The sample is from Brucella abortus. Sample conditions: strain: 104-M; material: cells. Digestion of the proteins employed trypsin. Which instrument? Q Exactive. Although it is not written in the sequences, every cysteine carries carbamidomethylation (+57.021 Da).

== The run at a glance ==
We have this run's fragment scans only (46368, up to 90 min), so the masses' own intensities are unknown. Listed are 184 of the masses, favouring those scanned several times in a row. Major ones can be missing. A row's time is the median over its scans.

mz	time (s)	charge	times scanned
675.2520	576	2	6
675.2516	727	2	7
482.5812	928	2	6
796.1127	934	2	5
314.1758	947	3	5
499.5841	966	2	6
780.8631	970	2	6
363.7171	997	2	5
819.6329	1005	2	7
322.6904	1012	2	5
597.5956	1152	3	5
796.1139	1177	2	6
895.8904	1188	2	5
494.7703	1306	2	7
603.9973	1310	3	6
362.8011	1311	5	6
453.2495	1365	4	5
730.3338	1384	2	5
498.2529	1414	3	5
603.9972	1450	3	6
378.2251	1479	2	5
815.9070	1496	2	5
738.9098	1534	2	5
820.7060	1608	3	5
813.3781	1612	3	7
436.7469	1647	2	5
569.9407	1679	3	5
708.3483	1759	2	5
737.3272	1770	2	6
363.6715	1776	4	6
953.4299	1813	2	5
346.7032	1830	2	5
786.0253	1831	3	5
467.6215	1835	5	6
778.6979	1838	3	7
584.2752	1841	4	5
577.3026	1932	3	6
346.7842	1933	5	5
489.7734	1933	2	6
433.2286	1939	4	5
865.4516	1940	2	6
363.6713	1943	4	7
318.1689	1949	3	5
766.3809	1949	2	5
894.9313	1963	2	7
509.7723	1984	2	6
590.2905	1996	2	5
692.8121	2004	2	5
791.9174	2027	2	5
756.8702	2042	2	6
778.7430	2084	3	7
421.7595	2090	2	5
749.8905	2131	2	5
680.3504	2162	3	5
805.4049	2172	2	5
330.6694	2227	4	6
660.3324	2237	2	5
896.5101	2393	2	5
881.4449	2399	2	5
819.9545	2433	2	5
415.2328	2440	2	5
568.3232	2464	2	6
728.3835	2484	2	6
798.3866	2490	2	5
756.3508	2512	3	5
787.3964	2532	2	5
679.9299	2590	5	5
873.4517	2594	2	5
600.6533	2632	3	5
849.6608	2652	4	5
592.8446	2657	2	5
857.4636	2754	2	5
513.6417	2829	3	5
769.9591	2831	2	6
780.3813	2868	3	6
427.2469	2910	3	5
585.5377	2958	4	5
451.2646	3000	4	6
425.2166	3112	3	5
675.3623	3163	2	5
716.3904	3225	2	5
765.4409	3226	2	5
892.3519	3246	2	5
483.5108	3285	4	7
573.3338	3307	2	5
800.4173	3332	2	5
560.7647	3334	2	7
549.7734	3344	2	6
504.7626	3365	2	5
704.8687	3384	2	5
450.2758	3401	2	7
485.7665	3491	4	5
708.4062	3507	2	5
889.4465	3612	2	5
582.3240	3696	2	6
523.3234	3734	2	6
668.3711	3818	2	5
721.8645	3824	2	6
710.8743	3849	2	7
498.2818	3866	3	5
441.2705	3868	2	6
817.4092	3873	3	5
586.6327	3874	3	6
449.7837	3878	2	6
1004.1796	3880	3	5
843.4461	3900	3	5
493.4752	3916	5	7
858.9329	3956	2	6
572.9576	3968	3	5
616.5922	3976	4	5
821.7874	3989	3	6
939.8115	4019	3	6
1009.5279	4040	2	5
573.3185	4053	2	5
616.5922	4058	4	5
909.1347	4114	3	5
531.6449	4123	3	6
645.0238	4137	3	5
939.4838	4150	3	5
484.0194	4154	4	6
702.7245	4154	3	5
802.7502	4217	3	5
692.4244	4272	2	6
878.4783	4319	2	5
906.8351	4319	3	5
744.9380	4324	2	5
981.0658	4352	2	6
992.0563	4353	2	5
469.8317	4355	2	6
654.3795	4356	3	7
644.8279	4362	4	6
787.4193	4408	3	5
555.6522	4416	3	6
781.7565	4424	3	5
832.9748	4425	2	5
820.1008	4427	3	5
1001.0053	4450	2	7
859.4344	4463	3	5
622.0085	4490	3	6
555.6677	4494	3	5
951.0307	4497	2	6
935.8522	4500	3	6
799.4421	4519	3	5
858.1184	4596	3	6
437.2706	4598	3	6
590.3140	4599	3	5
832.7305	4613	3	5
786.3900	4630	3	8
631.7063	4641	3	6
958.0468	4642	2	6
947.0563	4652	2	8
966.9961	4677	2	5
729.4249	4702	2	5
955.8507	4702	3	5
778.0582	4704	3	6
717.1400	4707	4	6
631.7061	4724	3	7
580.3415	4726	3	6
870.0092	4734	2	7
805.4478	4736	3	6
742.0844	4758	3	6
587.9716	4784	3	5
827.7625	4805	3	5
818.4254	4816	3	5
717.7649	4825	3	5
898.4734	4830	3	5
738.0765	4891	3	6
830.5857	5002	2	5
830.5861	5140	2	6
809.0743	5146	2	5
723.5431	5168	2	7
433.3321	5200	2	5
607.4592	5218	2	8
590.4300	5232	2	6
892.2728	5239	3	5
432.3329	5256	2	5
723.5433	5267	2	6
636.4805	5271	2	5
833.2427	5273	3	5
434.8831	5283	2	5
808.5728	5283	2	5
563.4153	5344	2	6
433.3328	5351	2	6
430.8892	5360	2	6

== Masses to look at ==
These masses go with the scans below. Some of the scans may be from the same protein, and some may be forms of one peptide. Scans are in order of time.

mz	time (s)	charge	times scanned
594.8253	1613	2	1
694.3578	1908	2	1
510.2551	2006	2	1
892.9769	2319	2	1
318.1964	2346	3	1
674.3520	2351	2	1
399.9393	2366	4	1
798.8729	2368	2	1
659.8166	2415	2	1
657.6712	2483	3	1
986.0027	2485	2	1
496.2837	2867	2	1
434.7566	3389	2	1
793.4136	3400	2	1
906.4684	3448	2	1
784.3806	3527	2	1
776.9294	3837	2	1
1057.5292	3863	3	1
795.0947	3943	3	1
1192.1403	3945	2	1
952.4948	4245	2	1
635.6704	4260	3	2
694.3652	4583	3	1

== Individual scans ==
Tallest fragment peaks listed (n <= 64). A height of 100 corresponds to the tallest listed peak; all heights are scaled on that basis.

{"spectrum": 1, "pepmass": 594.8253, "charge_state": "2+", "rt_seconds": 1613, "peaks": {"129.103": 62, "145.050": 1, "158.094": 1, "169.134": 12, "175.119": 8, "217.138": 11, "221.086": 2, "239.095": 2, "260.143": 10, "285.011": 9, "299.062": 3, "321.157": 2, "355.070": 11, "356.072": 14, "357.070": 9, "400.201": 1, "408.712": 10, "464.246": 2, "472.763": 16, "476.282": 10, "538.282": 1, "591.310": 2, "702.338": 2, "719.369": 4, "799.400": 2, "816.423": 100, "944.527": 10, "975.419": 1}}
Identified fragments: y1 175.119, y4 476.282, y5 591.310, y6 719.369, y7 816.423, y7^2+ 408.712, y8 944.527, y8^2+ 472.763, y9^2+ 538.282, b8^2+ 464.246, y1-NH3 158.094, y6-NH3 702.338, y7-NH3 799.400, y7-NH3^2+ 400.201, a2 217.138, int MK 260.143
Rank 1: LMKPQDTLSR, probability 99%
From: Sensory box/GGDEF domain/EAL domain protein (BruAb1_0503, Q57EP0)

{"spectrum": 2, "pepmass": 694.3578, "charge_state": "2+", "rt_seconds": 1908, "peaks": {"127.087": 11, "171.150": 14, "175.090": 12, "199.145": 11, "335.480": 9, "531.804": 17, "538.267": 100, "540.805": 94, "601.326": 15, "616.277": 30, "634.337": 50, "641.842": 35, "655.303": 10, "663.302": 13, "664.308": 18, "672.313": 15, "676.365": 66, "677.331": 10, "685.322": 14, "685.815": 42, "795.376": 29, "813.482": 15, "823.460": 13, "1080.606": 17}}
Identified fragments: no assignments
Rank 1: not identified

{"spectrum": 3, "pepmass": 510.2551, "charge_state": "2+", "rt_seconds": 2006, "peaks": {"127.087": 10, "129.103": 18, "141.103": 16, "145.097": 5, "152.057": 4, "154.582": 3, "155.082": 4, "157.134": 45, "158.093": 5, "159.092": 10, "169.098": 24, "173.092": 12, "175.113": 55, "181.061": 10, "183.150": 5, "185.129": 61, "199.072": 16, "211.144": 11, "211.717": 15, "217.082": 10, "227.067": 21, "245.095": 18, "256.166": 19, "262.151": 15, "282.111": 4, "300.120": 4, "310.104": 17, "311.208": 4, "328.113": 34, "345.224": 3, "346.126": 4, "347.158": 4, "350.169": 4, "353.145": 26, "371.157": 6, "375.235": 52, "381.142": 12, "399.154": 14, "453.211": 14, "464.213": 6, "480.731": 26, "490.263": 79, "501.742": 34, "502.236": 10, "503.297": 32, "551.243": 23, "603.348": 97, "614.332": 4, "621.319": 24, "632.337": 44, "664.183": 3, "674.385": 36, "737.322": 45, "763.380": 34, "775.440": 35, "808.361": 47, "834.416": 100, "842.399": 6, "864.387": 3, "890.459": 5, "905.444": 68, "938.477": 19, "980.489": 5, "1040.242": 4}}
Identified fragments: y2 262.151, y3 375.235, y4 490.263, y5 603.348, y6 674.385, y7 775.440, y8 890.459, b3 346.126, y1-NH3 158.093, b2-H2O 227.067, b3-H2O 328.113, b4-H2O 399.154, a2 217.082, prec-NH3^2+ 501.742
Rank 1: EDTALDLSR, probability 99%
From: Sensory box/GGDEF domain/EAL domain protein (BruAb1_0503, Q57EP0)
Likely interfering peptide: IAAMESAGIR (2+, m/z 509.77): b2 185.129, b3 256.166, y3 345.224, y5 503.297, y6 632.337, y7 763.380, y8 834.416

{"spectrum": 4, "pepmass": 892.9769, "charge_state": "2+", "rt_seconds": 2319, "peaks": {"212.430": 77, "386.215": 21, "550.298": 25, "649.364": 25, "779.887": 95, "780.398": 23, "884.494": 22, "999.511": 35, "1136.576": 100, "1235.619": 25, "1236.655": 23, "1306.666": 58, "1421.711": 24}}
Identified fragments: y3 386.215, y8 884.494, y9 999.511, y10 1136.576, y12 1306.666, y13 1421.711, y14^2+ 779.887, b5 550.298, b6 649.364
Rank 1: LLHDAVHDNLTGLPNR, probability 99%
From: Sensory box/GGDEF domain/EAL domain protein (BruAb1_0503, Q57EP0)

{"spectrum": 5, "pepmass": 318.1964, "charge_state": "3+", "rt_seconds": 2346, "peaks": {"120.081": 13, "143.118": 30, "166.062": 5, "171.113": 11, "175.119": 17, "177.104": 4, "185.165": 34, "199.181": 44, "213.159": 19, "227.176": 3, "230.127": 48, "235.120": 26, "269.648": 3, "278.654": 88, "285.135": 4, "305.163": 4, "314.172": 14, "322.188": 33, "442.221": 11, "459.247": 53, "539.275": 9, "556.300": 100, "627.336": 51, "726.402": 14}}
Identified fragments: y1 175.119, y2 322.188, y3 459.247, y3^2+ 230.127, y4 556.300, y4^2+ 278.654, y5 627.336, y5^2+ 314.172, y6 726.402, b2 227.176, y2-NH3 305.163, y3-NH3 442.221, y4-NH3 539.275, a2 199.181, int VA-CO 143.118, int VA 171.113, int IV-CO 185.165, int IV 213.159, int PH 235.120, int HF 285.135, F immonium 120.081
Rank 1: LIVAPHFR, probability 99%
From: Sensory box/GGDEF domain/EAL domain protein (BruAb1_0503, Q57EP0)

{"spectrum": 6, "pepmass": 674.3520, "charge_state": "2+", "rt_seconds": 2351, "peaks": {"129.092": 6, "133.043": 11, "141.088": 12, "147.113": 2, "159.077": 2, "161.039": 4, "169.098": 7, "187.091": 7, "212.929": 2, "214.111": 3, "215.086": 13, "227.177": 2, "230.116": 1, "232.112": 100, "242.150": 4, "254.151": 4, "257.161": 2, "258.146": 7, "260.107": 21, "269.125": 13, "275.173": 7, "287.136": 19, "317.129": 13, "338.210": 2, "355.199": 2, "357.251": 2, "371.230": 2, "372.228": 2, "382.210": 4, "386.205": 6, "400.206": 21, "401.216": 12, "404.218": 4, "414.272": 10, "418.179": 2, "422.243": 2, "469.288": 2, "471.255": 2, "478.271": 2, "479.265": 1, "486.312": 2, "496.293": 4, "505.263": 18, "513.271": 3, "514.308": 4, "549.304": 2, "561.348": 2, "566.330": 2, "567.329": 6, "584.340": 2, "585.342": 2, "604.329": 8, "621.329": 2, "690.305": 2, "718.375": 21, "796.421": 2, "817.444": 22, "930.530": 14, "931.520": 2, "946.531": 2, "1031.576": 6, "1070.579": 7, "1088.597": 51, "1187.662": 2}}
Identified fragments: y1 147.113, y2 275.173, y3 404.218, y4 505.263, y5 604.329, y6 718.375, y7 817.444, y8 930.530, y9 1031.576, y10 1088.597, y11 1187.662, b2 260.107, b3 317.129, b4 418.179, y2-H2O 257.161, y2-NH3 258.146, y3-H2O 386.205, y10-H2O 1070.579, a1 133.043, a2 232.112, int GT 159.077, int VGTL 371.230
Rank 1: CVGTLVNVTEQK, probability 99%
From: Sensory box/GGDEF domain/EAL domain protein (BruAb1_0503, Q57EP0)

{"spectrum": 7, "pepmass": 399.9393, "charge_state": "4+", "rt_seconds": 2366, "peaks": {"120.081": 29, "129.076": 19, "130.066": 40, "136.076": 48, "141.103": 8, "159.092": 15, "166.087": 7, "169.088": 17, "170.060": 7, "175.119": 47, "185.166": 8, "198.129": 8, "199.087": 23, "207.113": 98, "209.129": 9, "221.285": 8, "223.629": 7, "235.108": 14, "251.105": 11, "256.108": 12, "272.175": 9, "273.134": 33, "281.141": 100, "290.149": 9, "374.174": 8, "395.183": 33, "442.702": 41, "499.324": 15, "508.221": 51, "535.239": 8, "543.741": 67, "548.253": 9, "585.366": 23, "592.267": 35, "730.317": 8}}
Identified fragments: y1 175.119, y2 290.149, y3^2+ 223.629, y4^2+ 281.141, y6^2+ 374.174, y7^2+ 442.702, y8^2+ 508.221, y9^2+ 543.741, y10^2+ 592.267, y10^3+ 395.183, y6-NH3 730.317, a2 273.134, W immonium 159.092
Rank 1: NWLPAMHADDRDR, probability 99%
From: Sensory box/GGDEF domain/EAL domain protein (BruAb1_0503, Q57EP0)

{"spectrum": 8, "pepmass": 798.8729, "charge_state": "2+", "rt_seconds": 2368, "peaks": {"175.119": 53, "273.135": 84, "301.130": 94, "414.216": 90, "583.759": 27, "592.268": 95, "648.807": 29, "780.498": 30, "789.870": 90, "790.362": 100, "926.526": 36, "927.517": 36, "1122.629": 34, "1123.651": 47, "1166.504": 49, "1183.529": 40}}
Identified fragments: y1 175.119, y10 1183.529, y10^2+ 592.268, y11^2+ 648.807, b2 301.130, b3 414.216, y10-NH3 1166.504, y10-NH3^2+ 583.759, a2 273.135, prec-H2O^2+ 789.870, prec-NH3^2+ 790.362
Rank 1: NWLPAMHADDRDR, probability 90%
From: Sensory box/GGDEF domain/EAL domain protein (BruAb1_0503, Q57EP0)

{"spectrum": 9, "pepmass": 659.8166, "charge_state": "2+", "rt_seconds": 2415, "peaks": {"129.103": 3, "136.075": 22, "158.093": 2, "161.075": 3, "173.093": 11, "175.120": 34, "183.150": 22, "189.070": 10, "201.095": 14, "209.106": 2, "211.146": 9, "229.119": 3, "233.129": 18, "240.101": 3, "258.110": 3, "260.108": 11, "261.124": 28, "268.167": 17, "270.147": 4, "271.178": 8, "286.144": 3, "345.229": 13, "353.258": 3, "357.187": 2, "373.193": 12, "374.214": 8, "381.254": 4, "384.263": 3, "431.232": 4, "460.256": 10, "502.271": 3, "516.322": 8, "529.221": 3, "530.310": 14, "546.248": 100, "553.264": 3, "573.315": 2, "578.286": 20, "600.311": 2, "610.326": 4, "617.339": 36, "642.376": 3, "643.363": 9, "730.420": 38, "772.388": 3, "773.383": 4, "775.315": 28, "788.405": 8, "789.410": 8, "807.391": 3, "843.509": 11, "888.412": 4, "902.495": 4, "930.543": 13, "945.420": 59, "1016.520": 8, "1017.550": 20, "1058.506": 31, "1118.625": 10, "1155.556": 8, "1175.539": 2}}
Identified fragments: y1 175.120, y4 546.248, y6 775.315, y7 888.412, y8 945.420, y9 1058.506, y10 1155.556, y10^2+ 578.286, b2 261.124, b3 374.214, b4 431.232, b7 773.383, y1-NH3 158.093, y4-NH3 529.221, a2 233.129, int PL-CO 183.150, int PL 211.146, int PLG 268.167, int PLGI 381.254, int PLGIND 610.326, Y immonium 136.075
Rank 1: YPLGINDPNCR, probability 99%
From: ABC transporter, permease protein (BruAb1_0007, Q57G04)
Likely interfering peptide: AETSSLISGVAQR (2+, m/z 659.85): y5 530.310, y6 617.339, y7 730.420, y8 843.509, y9 930.543, y11 1118.625

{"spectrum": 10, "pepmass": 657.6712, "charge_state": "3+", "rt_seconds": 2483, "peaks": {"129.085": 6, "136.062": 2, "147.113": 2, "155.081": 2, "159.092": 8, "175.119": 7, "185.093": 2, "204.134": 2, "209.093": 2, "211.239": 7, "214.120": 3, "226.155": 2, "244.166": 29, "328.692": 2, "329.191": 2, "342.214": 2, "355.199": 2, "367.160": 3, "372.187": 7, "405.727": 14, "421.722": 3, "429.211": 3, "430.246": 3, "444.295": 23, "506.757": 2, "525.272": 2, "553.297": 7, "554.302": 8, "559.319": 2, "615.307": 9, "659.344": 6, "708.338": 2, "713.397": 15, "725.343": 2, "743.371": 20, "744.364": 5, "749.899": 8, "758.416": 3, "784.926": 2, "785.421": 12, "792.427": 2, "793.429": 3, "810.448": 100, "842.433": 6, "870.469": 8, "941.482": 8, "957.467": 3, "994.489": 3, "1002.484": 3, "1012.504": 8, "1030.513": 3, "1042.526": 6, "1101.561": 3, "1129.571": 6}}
Identified fragments: y1 175.119, y4 444.295, y5 559.319, y6^2+ 328.692, y7 713.397, y8 810.448, y8^2+ 405.727, y9 941.482, y10 1042.526, y11 1129.571, b4 429.211, b6 615.307, b7 743.371, b7^2+ 372.187, b8 842.433, b8^2+ 421.722, b10 1030.513, y2-NH3^2+ 129.085, y8-H2O 792.427, y8-NH3 793.429, b10-H2O 1012.504, b10-H2O^2+ 506.757, int PG 155.081, int PGPD 367.160
Rank 1: NKGESVQVSTMPGPDGIVR, probability 99%
From: Sensory box/GGDEF domain/EAL domain protein (BruAb1_0503, Q57EP0)

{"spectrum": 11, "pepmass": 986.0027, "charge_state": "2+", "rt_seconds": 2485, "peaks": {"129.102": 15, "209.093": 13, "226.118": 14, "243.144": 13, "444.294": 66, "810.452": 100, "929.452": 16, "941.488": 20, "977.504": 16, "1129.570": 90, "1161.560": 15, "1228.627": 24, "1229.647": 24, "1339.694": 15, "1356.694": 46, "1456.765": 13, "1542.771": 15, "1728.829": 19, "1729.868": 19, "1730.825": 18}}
The same neutral mass as scan 10, at another charge and at about the same time. The peaks in common include that scan's y4, y8, y9 and y11.
Identified fragments: y4 444.294, y8 810.452, y9 941.488, y11 1129.570, y12 1228.627, y13 1356.694, y15 1542.771, y17 1728.829, b2 243.144, b9 929.452, b11 1161.560, b2-NH3 226.118, prec-NH3^2+ 977.504
Rank 1: NKGESVQVSTMPGPDGIVR, probability 99%
From: Sensory box/GGDEF domain/EAL domain protein (BruAb1_0503, Q57EP0)

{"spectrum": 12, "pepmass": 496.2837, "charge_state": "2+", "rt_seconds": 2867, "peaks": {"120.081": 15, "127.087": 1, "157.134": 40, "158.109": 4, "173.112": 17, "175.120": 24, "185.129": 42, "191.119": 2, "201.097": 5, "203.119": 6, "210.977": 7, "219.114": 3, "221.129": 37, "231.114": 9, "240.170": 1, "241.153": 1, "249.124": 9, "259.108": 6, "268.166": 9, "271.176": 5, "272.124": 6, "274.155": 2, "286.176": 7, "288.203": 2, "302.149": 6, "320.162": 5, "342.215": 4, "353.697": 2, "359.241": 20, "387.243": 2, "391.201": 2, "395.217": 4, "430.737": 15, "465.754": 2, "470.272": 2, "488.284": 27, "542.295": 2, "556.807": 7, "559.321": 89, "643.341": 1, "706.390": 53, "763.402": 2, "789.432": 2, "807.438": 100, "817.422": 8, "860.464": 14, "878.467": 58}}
Identified fragments: y1 175.120, y2 288.203, y3 359.241, y4 488.284, y5 559.321, y6 706.390, y6^2+ 353.697, y7 807.438, y8 878.467, b2 185.129, b3 286.176, y2-NH3 271.176, y3-NH3 342.215, y4-H2O 470.272, y5-NH3 542.295, y7-H2O 789.432, y7-H2O^2+ 395.217, y8-H2O 860.464, y8-H2O^2+ 430.737, b3-H2O 268.166, a2 157.134, int FA-CO 191.119, int FA 219.114, int TF-CO 221.129, int TF-H2O 231.114, int TF 249.124, int AEA 272.124, int ATF-H2O 302.149, int ATF 320.162, int ATFA 391.201, F immonium 120.081
Rank 1: IATFAEALR, probability 99%
From: Sensory box/GGDEF domain/EAL domain protein (BruAb1_0503, Q57EP0)

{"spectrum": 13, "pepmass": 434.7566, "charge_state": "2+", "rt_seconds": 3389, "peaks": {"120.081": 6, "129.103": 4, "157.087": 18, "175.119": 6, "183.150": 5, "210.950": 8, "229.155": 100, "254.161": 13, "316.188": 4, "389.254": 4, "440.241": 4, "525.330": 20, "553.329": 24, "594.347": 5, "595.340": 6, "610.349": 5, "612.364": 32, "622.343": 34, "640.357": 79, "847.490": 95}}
Identified fragments: y2 229.155, y3 316.188, b2 254.161, b3 440.241, b4 553.329, b5 640.357, b5-H2O 622.343, a4 525.330, a5 612.364
Rank 1: RPWLSPL, probability 95%
From: ABC transporter, permease protein (BruAb1_0007, Q57G04)

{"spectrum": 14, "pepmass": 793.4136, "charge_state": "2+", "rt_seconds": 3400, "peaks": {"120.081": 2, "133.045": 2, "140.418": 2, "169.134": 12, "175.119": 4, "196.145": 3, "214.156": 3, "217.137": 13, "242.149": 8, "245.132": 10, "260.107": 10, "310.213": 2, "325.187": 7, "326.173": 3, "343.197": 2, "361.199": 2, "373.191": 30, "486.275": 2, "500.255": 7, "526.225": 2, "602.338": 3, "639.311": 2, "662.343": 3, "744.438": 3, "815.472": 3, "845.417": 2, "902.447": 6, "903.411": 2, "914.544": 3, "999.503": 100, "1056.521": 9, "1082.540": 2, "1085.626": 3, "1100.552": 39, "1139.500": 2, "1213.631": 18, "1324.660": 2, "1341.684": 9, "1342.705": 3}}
Identified fragments: y1 175.119, y2 361.199, y4 602.338, y6 845.417, y7 902.447, y8 999.503, y8^2+ 500.255, y9 1100.552, y10 1213.631, y11 1341.684, b2 245.132, b3 373.191, b4 486.275, y9-H2O 1082.540, y11-NH3 1324.660, y11-H2O^2+ 662.343, a2 217.137, int QI-CO 214.156, int QI 242.149, int MQ 260.107, int QIT-H2O 325.187, int QIT 343.197, int PGNEQ 526.225, int PGNEQI 639.311
Rank 1: LMQITPGNEQIWR, probability 99%
From: Sensory box/GGDEF domain/EAL domain protein (BruAb1_0503, Q57EP0)

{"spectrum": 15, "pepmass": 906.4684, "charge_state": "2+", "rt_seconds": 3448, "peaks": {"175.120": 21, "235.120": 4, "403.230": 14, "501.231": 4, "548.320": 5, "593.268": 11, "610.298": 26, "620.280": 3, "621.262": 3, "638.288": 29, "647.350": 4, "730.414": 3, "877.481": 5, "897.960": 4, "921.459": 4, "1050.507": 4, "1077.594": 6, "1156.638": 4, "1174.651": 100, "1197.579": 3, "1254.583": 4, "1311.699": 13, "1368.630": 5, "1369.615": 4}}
Identified fragments: y1 175.120, y3 403.230, y6 730.414, y7 877.481, y9 1077.594, y10 1174.651, y11 1311.699, b5 501.231, b6 638.288, y10-H2O 1156.638, y11-H2O^2+ 647.350, b6-H2O 620.280, b6-NH3 621.262, a6 610.298, prec-NH3^2+ 897.960, int HP 235.120
Rank 1: GESNLHPTVFVIDIDR, probability 90%
From: Sensory box/GGDEF domain/EAL domain protein (BruAb1_0503, Q57EP0)
Likely interfering peptide: SGVSINGFEGGQMPIYR (2+, m/z 906.44): y4 548.320, y8 921.459, y9 1050.507, y10 1197.579, y12 1368.630

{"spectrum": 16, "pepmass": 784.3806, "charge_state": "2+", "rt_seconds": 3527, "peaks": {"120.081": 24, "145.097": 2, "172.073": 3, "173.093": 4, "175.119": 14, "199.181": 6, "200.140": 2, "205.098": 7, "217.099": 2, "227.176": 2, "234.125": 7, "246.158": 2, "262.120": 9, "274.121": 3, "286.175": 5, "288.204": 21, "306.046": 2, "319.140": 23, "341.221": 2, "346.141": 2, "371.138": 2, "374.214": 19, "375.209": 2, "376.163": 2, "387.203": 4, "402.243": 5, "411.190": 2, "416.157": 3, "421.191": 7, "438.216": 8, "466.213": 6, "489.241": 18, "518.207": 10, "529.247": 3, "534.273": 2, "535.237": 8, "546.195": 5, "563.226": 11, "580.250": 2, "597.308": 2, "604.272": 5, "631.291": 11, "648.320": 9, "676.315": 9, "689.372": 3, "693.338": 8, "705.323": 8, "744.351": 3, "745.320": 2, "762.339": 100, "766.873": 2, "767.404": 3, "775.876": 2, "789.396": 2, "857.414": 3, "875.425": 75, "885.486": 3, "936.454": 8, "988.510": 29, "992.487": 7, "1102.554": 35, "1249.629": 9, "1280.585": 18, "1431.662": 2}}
Identified fragments: y1 175.119, y2 246.158, y3 374.214, y4 489.241, y5 604.272, y6 705.323, y7 762.339, y8 875.425, y8^2+ 438.216, y9 988.510, y10 1102.554, y11 1249.629, b2 205.098, b3 319.140, b4 466.213, b5 580.250, b6 693.338, y7-NH3 745.320, y8-H2O 857.414, b5-NH3 563.226, b6-NH3 676.315, b7-NH3 789.396, prec-NH3^2+ 775.876, int GN 172.073, int LL-CO 199.181, int LL 227.176, int NF-CO 234.125, int NF 262.120, int NLL 341.221, int NFN 376.163, F immonium 120.081
Rank 1: FGNFNLLGTDDQAR, probability 99%
From: ABC transporter, permease protein (BruAb1_0007, Q57G04)

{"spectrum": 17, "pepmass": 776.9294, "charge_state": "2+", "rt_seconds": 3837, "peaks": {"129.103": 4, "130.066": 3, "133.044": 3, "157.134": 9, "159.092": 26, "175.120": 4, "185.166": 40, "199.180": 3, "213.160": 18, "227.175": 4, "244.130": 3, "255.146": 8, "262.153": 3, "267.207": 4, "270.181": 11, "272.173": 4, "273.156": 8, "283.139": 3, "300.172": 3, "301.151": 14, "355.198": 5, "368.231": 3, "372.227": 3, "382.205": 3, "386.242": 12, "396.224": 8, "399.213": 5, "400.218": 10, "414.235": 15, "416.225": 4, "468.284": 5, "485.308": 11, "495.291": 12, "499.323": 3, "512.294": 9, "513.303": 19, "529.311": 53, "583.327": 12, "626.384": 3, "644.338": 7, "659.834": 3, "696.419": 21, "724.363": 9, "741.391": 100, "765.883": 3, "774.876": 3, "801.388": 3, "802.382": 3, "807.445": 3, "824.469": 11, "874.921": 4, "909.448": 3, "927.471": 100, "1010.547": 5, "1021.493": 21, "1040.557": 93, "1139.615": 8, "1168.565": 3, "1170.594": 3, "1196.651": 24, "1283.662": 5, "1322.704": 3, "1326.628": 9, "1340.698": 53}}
Identified fragments: y1 175.120, y2 272.173, y4 416.225, y5 529.311, y6 644.338, y7 741.391, y8 927.471, y9 1040.557, y10 1139.615, y11 1196.651, y13 1340.698, b2 213.160, b3 270.181, b5 414.235, b6 513.303, b7 626.384, y2-NH3 255.146, y7-NH3 724.363, b5-H2O 396.224, b6-H2O 495.291, a2 185.166, a5 386.242, a6 485.308, int VGS 244.130, int IW 300.172, int VGSG 301.151, int LGSP 355.198, W immonium 159.092
Rank 1: LVGSGVIWPDLGSPR, probability 99%
From: Sensory box/GGDEF domain/EAL domain protein (BruAb1_0503, Q57EP0)

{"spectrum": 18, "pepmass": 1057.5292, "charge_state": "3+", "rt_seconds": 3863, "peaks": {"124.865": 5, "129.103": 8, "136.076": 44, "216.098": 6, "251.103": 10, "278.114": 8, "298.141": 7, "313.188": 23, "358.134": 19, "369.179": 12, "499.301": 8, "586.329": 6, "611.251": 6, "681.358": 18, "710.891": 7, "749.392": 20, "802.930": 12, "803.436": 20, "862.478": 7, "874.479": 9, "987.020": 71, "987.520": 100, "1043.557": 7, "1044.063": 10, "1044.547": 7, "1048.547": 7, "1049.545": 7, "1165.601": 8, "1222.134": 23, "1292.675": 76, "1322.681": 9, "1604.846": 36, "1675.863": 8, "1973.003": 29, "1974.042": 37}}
Identified fragments: y4 499.301, y5 586.329, y6 749.392, y7 862.478, y8 1048.547, y10 1292.675, y11^2+ 710.891, y13 1604.846, y13^2+ 802.930, y14 1675.863, y17 1973.003, y17^2+ 987.020, y18^2+ 1043.557, y21^2+ 1222.134, b2 251.103, b5-H2O 611.251, int NT 216.098, int YN 278.114, int PEA 298.141, int PSK 313.188, int NNE 358.134, int PEAA 369.179, Y immonium 136.076, y13^2+ isotope 803.436, y17^2+ isotope 987.520, y18^2+ isotope 1044.063, y8 isotope 1049.545
Rank 1: YSYNTVNNEIPEAAPSKPFWLYSPQVR, probability 99%
From: ABC transporter, permease protein (BruAb1_0007, Q57G04)

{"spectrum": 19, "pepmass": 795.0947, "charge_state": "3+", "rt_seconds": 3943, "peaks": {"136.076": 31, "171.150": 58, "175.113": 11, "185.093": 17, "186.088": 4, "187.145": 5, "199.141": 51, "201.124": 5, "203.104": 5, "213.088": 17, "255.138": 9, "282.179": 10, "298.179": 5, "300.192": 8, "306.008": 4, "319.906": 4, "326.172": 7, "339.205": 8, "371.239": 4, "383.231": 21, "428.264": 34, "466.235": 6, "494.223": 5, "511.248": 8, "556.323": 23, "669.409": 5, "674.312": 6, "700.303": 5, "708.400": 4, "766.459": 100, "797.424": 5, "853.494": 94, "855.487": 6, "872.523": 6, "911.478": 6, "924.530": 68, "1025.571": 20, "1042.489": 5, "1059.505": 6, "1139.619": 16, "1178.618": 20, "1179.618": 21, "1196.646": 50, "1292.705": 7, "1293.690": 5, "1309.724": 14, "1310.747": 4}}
Identified fragments: y3 371.239, y4 428.264, y5 556.323, y6 669.409, y7 766.459, y8 853.494, y9 924.530, y10 1025.571, y11 1139.619, y12 1196.646, y13 1309.724, b2 199.141, b3 300.192, b8 797.424, b9 911.478, y12-H2O 1178.618, y12-NH3 1179.618, y13-NH3 1292.705, b3-H2O 282.179, b4-H2O 383.231, b7-H2O 708.400, a2 171.150, int SP 185.093, int AN 186.088, int VT 201.124, int TT 203.104, int PD 213.088, int SPL 298.179, int PDI 326.172, int PLQ 339.205, int PDIANY 674.312, Y immonium 136.076
Rank 1: VVTTPDIANYLGNTASPLQGPVR, probability 99%
From: Sensory box/GGDEF domain/EAL domain protein (BruAb1_0503, Q57EP0)

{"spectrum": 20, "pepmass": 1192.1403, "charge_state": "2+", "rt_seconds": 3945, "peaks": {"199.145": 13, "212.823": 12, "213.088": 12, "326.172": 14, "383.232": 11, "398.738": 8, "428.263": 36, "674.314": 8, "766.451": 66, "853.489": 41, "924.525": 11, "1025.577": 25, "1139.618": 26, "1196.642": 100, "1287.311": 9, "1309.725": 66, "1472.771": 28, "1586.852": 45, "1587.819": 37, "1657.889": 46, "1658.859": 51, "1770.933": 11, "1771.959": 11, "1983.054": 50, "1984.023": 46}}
The same neutral mass as scan 19, at another charge and at about the same time. Recurring here: scan 19's y4, y7, y8, y9, y10, y11, y12 and y13.
Identified fragments: y4 428.263, y7 766.451, y8 853.489, y9 924.525, y10 1025.577, y11 1139.618, y12 1196.642, y13 1309.725, y14 1472.771, y15 1586.852, y16 1657.889, y17 1770.933, y19 1983.054, b2 199.145, b4-H2O 383.232, int PD 213.088, int PDI 326.172, int PDIANY 674.314
Rank 1: VVTTPDIANYLGNTASPLQGPVR, probability 99%
From: Sensory box/GGDEF domain/EAL domain protein (BruAb1_0503, Q57EP0)

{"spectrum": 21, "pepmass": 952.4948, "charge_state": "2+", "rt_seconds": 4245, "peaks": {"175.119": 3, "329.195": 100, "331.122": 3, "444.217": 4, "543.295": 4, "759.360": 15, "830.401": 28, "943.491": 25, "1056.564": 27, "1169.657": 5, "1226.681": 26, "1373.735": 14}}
Identified fragments: y1 175.119, y3 329.195, y4 444.217, y5 543.295, y7 759.360, y8 830.401, y9 943.491, y10 1056.564, y11 1169.657, y12 1226.681, y13 1373.735
Rank 1: LSSDQFGLLLASEVDPGR, probability 99%
From: Sensory box/GGDEF domain/EAL domain protein (BruAb1_0503, Q57EP0)

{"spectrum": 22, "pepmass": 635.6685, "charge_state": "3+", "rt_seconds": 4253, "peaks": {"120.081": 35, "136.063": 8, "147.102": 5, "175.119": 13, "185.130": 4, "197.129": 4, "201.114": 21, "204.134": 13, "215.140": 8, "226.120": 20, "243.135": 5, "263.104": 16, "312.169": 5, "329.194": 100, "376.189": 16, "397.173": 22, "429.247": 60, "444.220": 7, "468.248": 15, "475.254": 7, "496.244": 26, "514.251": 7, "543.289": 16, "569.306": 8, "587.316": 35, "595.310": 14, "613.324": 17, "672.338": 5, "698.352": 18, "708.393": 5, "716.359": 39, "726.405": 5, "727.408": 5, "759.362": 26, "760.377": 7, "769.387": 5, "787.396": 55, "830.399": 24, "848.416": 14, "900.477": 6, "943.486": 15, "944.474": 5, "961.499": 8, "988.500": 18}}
Identified fragments: y1 175.119, y3 329.194, y4 444.220, y5 543.289, y6 672.338, y7 759.362, y8 830.399, y9 943.486, b8 848.416, b9 961.499, y3-NH3 312.169, b9-NH3 944.474, F immonium 120.081
Rank 1: LSSDQFGLLLASEVDPGR with an M+1 precursor, probability 99%
From: Sensory box/GGDEF domain/EAL domain protein (BruAb1_0503, Q57EP0)

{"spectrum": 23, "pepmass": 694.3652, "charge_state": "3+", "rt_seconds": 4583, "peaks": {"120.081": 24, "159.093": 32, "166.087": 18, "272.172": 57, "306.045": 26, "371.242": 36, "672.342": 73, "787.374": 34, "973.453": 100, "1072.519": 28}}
Identified fragments: y2 272.172, y3 371.242, y5 672.342, y6 787.374, y7 973.453, y8 1072.519, W immonium 159.093
Rank 1: QALAVIGAGDIVWDWDVPR, probability 90%
From: Sensory box/GGDEF domain/EAL domain protein (BruAb1_0503, Q57EP0)

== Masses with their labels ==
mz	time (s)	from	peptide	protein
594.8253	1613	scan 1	LMKPQDTLSR	Sensory box/GGDEF domain/EAL domain protein (Q57EP0)
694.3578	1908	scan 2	unknown	-
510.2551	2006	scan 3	EDTALDLSR	Sensory box/GGDEF domain/EAL domain protein (Q57EP0)
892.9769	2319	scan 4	LLHDAVHDNLTGLPNR	Sensory box/GGDEF domain/EAL domain protein (Q57EP0)
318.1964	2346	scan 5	LIVAPHFR	Sensory box/GGDEF domain/EAL domain protein (Q57EP0)
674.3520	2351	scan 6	CVGTLVNVTEQK	Sensory box/GGDEF domain/EAL domain protein (Q57EP0)
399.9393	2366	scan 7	NWLPAMHADDRDR	Sensory box/GGDEF domain/EAL domain protein (Q57EP0)
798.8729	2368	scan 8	NWLPAMHADDRDR	Sensory box/GGDEF domain/EAL domain protein (Q57EP0)
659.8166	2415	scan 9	YPLGINDPNCR	ABC transporter, permease protein (Q57G04)
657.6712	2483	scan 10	NKGESVQVSTMPGPDGIVR	Sensory box/GGDEF domain/EAL domain protein (Q57EP0)
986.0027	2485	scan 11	NKGESVQVSTMPGPDGIVR	Sensory box/GGDEF domain/EAL domain protein (Q57EP0)
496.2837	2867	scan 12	IATFAEALR	Sensory box/GGDEF domain/EAL domain protein (Q57EP0)
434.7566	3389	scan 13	RPWLSPL	ABC transporter, permease protein (Q57G04)
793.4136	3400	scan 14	LMQITPGNEQIWR	Sensory box/GGDEF domain/EAL domain protein (Q57EP0)
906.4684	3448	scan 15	GESNLHPTVFVIDIDR	Sensory box/GGDEF domain/EAL domain protein (Q57EP0)
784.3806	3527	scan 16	FGNFNLLGTDDQAR	ABC transporter, permease protein (Q57G04)
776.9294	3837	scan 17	LVGSGVIWPDLGSPR	Sensory box/GGDEF domain/EAL domain protein (Q57EP0)
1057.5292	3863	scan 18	YSYNTVNNEIPEAAPSKPFWLYSPQVR	ABC transporter, permease protein (Q57G04)
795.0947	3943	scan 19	VVTTPDIANYLGNTASPLQGPVR	Sensory box/GGDEF domain/EAL domain protein (Q57EP0)
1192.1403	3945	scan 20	VVTTPDIANYLGNTASPLQGPVR	Sensory box/GGDEF domain/EAL domain protein (Q57EP0)
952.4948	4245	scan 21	LSSDQFGLLLASEVDPGR	Sensory box/GGDEF domain/EAL domain protein (Q57EP0)
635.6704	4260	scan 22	LSSDQFGLLLASEVDPGR with an M+1 precursor	Sensory box/GGDEF domain/EAL domain protein (Q57EP0)
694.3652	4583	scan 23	QALAVIGAGDIVWDWDVPR	Sensory box/GGDEF domain/EAL domain protein (Q57EP0)

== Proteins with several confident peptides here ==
- Scans 1, 3, 4, 5, 6, 7, 8, 10, 11, 12, 14, 15, 17, 19, 20, 21, 22 and 23: 14 peptides of Sensory box/GGDEF domain/EAL domain protein (BruAb1_0503, Q57EP0). These scans cover residues 40-48, 55-73, 105-127, 243-255, 408-426, 429-464, 513-524, 530-545, 561-576 and 603-639 of its 964 residues.
- Scans 9, 13, 16 and 18: 4 peptides of ABC transporter, permease protein (BruAb1_0007, Q57G04). These scans cover residues 15-21, 113-139 and 143-167 of its 379 residues.